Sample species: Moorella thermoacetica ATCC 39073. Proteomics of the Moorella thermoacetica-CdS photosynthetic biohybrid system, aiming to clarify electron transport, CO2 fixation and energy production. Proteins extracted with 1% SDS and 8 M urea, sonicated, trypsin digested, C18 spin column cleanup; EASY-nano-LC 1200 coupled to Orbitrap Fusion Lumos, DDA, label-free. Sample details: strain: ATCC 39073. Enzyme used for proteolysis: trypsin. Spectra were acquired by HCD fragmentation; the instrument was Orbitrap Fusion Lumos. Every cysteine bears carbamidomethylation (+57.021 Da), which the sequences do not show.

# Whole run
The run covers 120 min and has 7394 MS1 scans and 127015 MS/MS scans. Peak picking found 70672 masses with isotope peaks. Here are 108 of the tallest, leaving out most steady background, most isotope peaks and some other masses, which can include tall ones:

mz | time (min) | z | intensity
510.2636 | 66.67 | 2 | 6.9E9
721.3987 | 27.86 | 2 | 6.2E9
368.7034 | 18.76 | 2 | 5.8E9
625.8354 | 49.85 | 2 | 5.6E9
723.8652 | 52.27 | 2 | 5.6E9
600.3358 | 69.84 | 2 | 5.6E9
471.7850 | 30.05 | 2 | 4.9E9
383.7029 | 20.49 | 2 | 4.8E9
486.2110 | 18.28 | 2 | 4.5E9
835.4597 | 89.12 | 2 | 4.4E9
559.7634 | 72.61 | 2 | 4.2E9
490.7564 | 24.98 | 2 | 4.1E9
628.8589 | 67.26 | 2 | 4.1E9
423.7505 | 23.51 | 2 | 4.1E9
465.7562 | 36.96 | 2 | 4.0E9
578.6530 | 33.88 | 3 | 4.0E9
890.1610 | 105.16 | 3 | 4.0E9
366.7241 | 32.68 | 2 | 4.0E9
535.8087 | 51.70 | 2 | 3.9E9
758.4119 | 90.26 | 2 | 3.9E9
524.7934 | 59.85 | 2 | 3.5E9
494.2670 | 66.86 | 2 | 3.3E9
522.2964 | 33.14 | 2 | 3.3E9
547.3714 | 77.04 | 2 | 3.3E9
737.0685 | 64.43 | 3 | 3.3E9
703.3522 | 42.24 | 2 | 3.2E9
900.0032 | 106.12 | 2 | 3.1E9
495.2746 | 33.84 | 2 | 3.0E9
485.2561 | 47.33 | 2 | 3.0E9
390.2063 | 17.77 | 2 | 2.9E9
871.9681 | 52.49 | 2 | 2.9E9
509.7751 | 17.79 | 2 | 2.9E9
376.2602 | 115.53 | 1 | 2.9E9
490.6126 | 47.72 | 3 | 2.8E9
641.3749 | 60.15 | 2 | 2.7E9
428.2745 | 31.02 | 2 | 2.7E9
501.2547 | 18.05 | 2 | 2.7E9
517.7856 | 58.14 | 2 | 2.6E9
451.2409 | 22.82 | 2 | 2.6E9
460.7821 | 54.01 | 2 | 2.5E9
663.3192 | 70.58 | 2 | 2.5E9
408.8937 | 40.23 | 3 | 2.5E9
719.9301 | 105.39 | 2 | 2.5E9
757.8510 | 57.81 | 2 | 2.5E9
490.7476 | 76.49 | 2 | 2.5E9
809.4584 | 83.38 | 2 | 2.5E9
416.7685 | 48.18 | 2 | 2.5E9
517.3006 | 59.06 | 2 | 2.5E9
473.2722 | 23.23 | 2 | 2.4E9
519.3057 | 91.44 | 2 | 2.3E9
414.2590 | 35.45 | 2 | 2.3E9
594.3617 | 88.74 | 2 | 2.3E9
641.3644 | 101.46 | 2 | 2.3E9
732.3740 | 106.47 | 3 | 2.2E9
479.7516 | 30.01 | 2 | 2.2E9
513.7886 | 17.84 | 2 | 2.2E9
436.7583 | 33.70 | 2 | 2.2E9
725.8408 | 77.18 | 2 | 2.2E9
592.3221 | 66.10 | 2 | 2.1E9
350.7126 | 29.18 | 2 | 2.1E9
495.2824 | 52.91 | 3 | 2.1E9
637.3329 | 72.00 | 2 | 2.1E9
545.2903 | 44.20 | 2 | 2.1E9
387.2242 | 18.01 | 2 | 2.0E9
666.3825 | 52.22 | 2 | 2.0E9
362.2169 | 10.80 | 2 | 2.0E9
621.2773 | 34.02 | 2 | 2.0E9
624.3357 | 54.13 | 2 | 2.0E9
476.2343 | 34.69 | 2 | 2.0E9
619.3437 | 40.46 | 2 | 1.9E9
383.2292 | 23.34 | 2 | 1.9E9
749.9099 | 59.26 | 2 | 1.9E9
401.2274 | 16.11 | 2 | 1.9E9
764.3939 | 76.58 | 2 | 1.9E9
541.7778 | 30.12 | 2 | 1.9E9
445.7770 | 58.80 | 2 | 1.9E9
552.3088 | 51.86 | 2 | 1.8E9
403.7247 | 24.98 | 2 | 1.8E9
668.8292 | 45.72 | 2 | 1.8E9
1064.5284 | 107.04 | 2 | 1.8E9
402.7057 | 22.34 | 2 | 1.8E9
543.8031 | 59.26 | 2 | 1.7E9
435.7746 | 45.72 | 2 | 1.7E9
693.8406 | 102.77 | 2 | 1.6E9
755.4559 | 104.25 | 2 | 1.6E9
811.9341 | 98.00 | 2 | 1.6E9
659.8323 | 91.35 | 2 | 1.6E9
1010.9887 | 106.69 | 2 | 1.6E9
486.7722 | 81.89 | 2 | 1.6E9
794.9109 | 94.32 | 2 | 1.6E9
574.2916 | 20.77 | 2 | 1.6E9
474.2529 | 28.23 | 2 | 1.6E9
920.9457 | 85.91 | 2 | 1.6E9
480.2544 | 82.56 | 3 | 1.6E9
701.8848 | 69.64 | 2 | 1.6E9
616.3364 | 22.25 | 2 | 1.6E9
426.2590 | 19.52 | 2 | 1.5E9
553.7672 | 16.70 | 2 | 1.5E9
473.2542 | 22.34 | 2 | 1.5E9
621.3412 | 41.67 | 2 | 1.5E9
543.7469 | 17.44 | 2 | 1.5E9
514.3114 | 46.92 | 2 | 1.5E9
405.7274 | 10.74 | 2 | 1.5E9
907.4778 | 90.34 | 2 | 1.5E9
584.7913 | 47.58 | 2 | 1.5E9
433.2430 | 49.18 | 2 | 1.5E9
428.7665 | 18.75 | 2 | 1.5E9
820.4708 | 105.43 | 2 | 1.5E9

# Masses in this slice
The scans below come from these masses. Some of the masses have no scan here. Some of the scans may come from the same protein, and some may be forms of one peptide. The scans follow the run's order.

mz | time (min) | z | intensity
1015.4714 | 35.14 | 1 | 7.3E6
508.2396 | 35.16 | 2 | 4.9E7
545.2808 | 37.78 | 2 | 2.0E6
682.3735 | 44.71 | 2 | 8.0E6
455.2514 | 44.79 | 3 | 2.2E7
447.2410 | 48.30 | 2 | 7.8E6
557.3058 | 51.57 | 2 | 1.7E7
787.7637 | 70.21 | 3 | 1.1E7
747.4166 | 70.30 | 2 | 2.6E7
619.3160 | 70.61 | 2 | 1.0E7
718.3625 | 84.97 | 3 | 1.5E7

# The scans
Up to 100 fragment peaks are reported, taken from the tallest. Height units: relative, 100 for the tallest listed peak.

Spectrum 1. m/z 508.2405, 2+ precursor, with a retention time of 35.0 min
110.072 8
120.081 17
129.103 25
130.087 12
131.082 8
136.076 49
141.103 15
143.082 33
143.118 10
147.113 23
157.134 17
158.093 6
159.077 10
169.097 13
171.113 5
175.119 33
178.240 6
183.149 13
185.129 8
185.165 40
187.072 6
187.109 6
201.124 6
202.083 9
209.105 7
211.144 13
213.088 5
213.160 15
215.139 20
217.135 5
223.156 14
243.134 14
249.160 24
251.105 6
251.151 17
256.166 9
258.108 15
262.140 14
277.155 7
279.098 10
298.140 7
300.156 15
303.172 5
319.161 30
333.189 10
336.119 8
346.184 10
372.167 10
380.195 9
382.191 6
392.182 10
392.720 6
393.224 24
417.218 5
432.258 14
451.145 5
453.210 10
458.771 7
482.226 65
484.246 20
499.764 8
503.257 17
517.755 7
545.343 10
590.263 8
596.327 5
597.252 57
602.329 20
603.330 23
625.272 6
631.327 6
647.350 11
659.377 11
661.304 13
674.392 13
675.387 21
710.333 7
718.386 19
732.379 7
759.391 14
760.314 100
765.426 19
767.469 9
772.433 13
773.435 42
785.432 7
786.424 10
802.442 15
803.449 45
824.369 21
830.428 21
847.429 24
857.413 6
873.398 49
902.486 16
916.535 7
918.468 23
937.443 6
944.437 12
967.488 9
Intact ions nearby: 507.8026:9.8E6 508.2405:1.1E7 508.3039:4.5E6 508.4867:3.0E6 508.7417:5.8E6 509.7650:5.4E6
What each peak is: {"y1-H2O": 129.103, "y1-NH3": 130.087, "Y immonium": 136.076, "b2": 143.082, "y1": 147.113, "b3": 256.166, "y2": 262.140, "y3": 319.161, "int DYG": 336.119, "int LYD": 392.182, "int DYGD": 451.145, "y4": 482.226, "y5": 597.252, "y6": 760.314, "y7": 873.398, "y8": 944.437}
Sequence: AALYDYGDK (confidence 0.99)
Protein: Oxalate oxidoreductase subunit alpha (Moth_1592, Q2RI41)
Probably co-isolated: LEGLVGEAAR (2+, m/z 507.78): y1 175.119, b2 243.134, b3 300.156, y5 503.257, y6 602.329, y8 772.433

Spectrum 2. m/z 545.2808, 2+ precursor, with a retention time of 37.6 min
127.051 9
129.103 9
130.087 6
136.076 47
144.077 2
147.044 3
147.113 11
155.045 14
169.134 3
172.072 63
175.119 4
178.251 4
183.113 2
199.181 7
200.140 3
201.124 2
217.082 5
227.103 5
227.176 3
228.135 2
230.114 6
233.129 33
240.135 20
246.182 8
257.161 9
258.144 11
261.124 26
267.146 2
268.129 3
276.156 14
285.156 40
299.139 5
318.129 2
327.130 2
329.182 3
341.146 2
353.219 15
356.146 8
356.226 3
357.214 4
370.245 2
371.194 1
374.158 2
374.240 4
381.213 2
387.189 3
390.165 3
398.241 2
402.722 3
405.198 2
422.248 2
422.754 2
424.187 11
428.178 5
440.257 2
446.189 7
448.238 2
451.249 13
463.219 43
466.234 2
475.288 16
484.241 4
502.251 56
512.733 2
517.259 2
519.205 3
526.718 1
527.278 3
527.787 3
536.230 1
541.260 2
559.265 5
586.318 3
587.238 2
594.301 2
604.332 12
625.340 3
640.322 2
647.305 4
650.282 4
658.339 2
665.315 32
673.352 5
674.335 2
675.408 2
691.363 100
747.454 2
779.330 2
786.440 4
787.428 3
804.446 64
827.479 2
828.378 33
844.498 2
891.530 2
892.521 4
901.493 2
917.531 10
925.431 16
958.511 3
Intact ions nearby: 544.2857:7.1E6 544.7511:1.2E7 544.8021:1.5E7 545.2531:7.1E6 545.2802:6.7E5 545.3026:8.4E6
What each peak is: {"Y immonium": 136.076, "y1": 175.119, "y6++": 402.722, "y7++": 451.249, "y4": 594.301, "y7": 901.493, "y8": 958.511}
Sequence: MGPPLQYQR (confidence 0.80); else another sequence or form (confidence 0.20)
Protein: Oxalate oxidoreductase subunit alpha (Moth_1592, Q2RI41), if the peptide is right

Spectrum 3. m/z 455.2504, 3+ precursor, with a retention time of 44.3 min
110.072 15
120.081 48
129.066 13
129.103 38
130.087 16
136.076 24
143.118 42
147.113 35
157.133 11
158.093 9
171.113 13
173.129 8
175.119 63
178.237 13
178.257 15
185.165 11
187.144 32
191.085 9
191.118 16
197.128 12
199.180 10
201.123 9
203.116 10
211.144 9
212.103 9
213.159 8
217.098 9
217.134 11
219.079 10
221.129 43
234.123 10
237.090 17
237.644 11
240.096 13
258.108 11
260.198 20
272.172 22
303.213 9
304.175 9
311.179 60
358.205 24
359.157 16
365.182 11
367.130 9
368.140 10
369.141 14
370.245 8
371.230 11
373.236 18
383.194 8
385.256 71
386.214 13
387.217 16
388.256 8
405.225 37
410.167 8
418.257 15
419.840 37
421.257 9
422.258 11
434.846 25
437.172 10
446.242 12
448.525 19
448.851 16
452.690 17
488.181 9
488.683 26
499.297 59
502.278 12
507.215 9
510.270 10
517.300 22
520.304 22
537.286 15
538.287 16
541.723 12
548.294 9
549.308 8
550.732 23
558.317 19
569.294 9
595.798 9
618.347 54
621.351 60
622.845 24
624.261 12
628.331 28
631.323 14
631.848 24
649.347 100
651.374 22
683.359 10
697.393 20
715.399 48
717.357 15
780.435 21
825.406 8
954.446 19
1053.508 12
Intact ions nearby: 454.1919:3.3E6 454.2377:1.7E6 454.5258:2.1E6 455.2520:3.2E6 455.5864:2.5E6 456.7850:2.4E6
What each peak is: {"F immonium": 120.081, "y1-H2O": 129.103, "y1-NH3": 130.087, "y1": 147.113, "b3++": 203.116, "a2": 221.129, "y2": 260.198, "y6++": 358.205, "int TEQ": 359.157, "y3-H2O": 370.245, "y3-NH3": 371.230, "b3-H2O": 387.217, "y3": 388.256, "b3": 405.225, "b4": 502.278, "y4": 517.300, "y9-H2O++": 549.308, "y9++": 558.317, "int PTEQI": 569.294, "y5": 618.347, "a5": 621.351, "y10-H2O++": 622.845, "y10++": 631.848, "b5": 649.347, "y6-H2O": 697.393, "y6": 715.399}
Sequence: TFRPFPTEQIK (confidence 0.99)
Protein: Oxalate oxidoreductase subunit alpha (Moth_1592, Q2RI41)

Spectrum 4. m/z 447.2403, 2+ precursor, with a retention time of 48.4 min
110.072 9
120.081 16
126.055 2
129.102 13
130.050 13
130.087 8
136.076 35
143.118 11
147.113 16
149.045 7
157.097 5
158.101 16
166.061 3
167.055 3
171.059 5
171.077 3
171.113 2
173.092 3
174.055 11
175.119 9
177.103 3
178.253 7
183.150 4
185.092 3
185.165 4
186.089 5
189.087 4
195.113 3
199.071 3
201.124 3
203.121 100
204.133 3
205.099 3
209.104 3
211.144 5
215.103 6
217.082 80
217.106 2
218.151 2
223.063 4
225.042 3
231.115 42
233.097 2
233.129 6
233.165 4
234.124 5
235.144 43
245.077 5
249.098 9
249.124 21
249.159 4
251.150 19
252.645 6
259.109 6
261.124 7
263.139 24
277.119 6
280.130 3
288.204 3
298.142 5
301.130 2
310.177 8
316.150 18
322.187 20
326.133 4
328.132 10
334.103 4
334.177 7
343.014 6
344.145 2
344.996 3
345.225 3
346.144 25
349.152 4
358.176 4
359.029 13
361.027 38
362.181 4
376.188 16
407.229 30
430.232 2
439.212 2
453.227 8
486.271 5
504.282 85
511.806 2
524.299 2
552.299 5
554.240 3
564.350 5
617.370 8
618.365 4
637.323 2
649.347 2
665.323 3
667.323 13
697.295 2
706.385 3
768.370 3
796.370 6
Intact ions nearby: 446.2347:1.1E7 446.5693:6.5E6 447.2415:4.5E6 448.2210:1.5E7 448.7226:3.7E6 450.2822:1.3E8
What each peak is: {"F immonium": 120.081, "y1-H2O": 129.102, "y1-NH3": 130.087, "Y immonium": 136.076, "y1": 147.113, "a2": 249.124, "y4++": 252.645, "b2-H2O": 259.109, "b2": 277.119, "y2": 310.177, "int PPY": 358.176, "y3": 407.229, "y4-H2O": 486.271, "y4": 504.282, "y5": 617.370}
Sequence: EFLPPYK (confidence 0.99)
Protein: Oxalate oxidoreductase subunit alpha (Moth_1592, Q2RI41)

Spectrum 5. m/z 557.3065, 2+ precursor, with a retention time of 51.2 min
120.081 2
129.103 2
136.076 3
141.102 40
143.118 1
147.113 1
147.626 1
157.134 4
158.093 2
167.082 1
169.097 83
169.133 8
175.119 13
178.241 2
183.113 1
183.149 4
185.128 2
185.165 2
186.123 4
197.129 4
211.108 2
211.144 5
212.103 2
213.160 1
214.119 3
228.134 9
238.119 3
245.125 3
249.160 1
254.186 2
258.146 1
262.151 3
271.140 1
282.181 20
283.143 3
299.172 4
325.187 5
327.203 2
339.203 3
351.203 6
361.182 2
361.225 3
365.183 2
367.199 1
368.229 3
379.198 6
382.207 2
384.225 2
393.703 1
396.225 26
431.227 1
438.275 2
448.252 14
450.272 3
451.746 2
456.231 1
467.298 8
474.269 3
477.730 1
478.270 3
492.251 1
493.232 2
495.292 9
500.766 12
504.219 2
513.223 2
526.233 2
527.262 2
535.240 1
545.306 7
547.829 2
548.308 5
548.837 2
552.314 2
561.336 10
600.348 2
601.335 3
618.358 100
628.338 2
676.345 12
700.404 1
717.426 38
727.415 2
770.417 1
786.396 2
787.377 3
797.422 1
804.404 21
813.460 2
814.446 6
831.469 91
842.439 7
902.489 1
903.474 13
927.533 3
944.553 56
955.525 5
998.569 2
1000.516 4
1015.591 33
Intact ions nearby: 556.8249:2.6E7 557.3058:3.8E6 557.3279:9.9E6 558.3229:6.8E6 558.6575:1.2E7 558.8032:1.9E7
What each peak is: {"y1-NH3": 158.093, "y1": 175.119, "a2": 183.149, "b2": 211.144, "y3": 361.182, "y7-H2O++": 393.703, "b4": 438.275, "y4": 474.269, "y9-NH3++": 492.251, "y9++": 500.766, "y5": 545.306, "p-H2O++": 548.308, "y6": 676.345, "y7-H2O": 786.396, "y7-NH3": 787.377, "y7": 804.404, "y8": 903.474}
Sequence: LPVQMAIADR (confidence 0.90)
Protein: Oxalate oxidoreductase subunit alpha (Moth_1592, Q2RI41)

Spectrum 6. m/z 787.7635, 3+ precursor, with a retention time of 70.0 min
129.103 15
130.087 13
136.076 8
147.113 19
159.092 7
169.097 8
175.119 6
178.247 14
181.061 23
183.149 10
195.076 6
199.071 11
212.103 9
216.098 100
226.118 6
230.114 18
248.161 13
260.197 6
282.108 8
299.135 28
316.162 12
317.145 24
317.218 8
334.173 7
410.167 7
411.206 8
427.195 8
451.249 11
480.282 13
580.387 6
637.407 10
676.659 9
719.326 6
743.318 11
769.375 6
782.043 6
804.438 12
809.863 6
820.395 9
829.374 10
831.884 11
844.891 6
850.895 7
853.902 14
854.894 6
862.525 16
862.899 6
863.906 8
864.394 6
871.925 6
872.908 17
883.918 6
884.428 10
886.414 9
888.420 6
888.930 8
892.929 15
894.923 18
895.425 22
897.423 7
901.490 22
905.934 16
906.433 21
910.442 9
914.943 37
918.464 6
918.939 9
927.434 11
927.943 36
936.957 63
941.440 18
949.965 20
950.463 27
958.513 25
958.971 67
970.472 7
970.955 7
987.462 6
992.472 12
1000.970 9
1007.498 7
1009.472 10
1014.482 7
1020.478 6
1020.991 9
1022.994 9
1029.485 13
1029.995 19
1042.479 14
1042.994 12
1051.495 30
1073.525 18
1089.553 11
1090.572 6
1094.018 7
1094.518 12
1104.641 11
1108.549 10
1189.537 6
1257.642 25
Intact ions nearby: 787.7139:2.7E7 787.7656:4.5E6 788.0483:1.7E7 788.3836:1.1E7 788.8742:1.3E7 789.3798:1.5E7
What each peak is: {"Y immonium": 136.076, "b3-NH3++": 169.097, "y1": 175.119, "y7++": 451.249, "b5": 580.387, "b6": 637.407, "y6": 804.438, "y7": 901.490, "y8": 958.513, "y9": 1089.553, "b10": 1104.641, "y11": 1257.642}
Sequence: KPQIIGPQIEPAMGPPLQYQR (confidence 0.90)
Protein: Oxalate oxidoreductase subunit alpha (Moth_1592, Q2RI41)

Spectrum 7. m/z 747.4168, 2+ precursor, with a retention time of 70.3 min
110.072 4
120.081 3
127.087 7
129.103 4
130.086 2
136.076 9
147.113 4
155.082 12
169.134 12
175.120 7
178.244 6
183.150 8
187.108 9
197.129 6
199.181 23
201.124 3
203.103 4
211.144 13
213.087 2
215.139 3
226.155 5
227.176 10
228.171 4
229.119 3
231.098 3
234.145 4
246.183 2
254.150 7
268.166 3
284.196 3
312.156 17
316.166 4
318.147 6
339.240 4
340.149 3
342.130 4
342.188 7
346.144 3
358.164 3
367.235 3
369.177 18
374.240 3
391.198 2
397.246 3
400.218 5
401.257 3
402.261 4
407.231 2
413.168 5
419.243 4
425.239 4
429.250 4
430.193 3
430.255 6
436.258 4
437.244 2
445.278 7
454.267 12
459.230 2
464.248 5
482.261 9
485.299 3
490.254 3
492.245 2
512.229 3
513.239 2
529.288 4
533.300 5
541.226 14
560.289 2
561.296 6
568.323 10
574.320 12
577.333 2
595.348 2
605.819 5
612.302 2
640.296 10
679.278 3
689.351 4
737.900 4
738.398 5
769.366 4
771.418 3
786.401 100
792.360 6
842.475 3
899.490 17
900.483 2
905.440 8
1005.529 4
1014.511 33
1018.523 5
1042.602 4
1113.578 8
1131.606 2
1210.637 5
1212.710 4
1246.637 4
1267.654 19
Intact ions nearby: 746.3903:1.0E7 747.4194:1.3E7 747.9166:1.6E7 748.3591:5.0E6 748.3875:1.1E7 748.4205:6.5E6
What each peak is: {"y1-H2O": 129.103, "y1-NH3": 130.086, "y1": 147.113, "a2": 199.181, "b2": 227.176, "y2-H2O": 228.171, "y2": 246.183, "int GPV": 254.150, "int LGP": 268.166, "b3": 284.196, "int PVD": 312.156, "int PDE": 342.130, "int LGPV": 367.235, "int GPVD": 369.177, "y3": 374.240, "int PDEA": 413.168, "int PVDI": 425.239, "y4": 445.278, "int PDEAQ": 541.226, "y5": 574.320, "b6-H2O": 577.333, "b6": 595.348, "y11++": 605.819, "int PDEAQV": 640.296, "y6": 689.351, "y7-NH3": 769.366, "y7": 786.401, "y8": 899.490, "y9": 1014.511, "y10": 1113.578, "y11": 1210.637, "y12": 1267.654}
Sequence: ILGPVDIPDEAQVK (confidence 0.99)
Protein: Oxalate oxidoreductase subunit alpha (Moth_1592, Q2RI41)

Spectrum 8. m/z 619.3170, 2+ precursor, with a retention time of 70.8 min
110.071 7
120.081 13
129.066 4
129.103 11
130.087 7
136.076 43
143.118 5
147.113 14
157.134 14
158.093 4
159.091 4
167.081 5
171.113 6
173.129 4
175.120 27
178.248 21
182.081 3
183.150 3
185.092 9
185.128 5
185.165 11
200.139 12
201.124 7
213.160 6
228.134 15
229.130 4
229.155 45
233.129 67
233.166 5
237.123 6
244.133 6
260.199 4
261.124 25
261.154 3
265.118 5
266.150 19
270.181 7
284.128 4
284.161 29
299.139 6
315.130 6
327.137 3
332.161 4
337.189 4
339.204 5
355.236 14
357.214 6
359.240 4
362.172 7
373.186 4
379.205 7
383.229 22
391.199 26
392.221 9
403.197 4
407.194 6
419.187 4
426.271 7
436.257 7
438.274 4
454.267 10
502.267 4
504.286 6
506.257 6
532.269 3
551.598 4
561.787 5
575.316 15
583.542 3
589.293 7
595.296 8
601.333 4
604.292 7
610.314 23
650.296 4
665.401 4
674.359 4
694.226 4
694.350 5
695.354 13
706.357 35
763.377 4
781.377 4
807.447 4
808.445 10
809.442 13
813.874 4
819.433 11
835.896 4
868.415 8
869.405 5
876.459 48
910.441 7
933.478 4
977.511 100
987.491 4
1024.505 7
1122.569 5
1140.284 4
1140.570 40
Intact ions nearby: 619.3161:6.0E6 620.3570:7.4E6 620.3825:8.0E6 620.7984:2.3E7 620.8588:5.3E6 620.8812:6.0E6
What each peak is: {"Y immonium": 136.076, "int GI-CO": 143.118, "int LA-CO": 157.134, "y1-NH3": 158.093, "int GI": 171.113, "y1": 175.120, "int LA": 185.128, "y2-NH3": 229.130, "a2": 233.129, "int YT-CO": 237.123, "b2": 261.124, "int YT": 265.118, "y3": 359.240, "b3": 362.172, "a4": 391.199, "b4": 419.187, "b5": 532.269, "y10-H2O++": 561.787, "y5": 575.316, "p-H2O++": 610.314, "y6": 706.357, "y7": 819.433, "y8": 876.459, "y9": 977.511, "y10-H2O": 1122.569, "y10": 1140.570}
Sequence: PYTGIMSELAR (confidence 0.99)
Protein: Oxalate oxidoreductase subunit alpha (Moth_1592, Q2RI41)

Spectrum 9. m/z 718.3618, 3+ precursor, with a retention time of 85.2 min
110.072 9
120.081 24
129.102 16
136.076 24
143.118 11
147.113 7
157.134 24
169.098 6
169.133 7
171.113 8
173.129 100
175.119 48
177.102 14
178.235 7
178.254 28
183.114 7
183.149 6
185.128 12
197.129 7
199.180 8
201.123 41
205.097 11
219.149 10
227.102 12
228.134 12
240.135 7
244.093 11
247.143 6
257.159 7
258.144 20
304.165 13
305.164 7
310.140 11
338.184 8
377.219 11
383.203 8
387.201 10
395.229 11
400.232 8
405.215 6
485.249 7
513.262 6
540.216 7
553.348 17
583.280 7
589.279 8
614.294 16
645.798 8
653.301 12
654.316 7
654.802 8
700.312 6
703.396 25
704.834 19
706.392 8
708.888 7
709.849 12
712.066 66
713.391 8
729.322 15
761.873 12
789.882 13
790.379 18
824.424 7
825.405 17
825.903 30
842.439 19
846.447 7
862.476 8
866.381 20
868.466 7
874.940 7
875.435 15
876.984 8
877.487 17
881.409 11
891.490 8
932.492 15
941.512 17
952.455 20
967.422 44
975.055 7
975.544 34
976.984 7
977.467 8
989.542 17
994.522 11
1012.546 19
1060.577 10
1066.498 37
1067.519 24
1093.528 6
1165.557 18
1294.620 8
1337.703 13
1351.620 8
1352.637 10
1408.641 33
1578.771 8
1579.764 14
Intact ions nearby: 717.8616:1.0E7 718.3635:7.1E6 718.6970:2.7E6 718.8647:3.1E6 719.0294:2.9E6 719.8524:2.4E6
What each peak is: {"H immonium": 110.072, "F immonium": 120.081, "Y immonium": 136.076, "int VA-CO": 143.118, "int VA": 171.113, "a2": 173.129, "y1": 175.119, "int GF-CO": 177.102, "b2-H2O": 183.114, "b2": 201.123, "int GF": 205.097, "int FV-CO": 219.149, "int VAG": 228.134, "b3-H2O": 240.135, "int GGE": 244.093, "int FV": 247.143, "b3": 258.144, "int VGF": 304.165, "y2": 338.184, "a4": 377.219, "b4-H2O": 387.201, "b4": 405.215, "y3": 485.249, "y9++": 583.280, "y4": 614.294, "y12++": 704.834, "y5": 729.322, "y14++": 789.882, "y14++ isotope": 790.379, "y15++": 825.405, "b17-H2O++": 825.903, "y6": 866.381, "y16++": 874.940, "y7": 967.422, "y18++": 976.984, "y8": 1066.498, "y9": 1165.557, "y10": 1294.620, "y11": 1351.620, "y12": 1408.641, "y14": 1578.771, "y14 isotope": 1579.764}
Sequence: TVGFVAGLGGEVVTHDEFYR (confidence 0.99)
Protein: Oxalate oxidoreductase subunit alpha (Moth_1592, Q2RI41)

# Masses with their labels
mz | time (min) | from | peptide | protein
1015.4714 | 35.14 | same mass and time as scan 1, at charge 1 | AALYDYGDK | Moth_1592
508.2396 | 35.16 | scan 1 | AALYDYGDK | Moth_1592
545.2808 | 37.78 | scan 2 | MGPPLQYQR (uncertain) | Moth_1592, if the peptide is right
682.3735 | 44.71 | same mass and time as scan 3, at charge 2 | TFRPFPTEQIK | Moth_1592
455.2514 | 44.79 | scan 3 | TFRPFPTEQIK | Moth_1592
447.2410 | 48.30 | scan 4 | EFLPPYK | Moth_1592
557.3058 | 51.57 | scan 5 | LPVQMAIADR | Moth_1592
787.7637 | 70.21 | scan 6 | KPQIIGPQIEPAMGPPLQYQR | Moth_1592
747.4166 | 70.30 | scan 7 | ILGPVDIPDEAQVK | Moth_1592
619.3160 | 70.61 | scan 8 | PYTGIMSELAR | Moth_1592
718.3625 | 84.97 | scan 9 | TVGFVAGLGGEVVTHDEFYR | Moth_1592

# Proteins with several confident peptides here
- Scans 1, 3, 4, 5, 6, 7, 8 and 9: 8 peptides of Oxalate oxidoreductase subunit alpha (Moth_1592, Q2RI41). These scans cover residues 32-42, 100-109, 175-195, 204-224, 297-307, 340-348 and 351-370 of its 395 residues. Scan 2 may belong here too.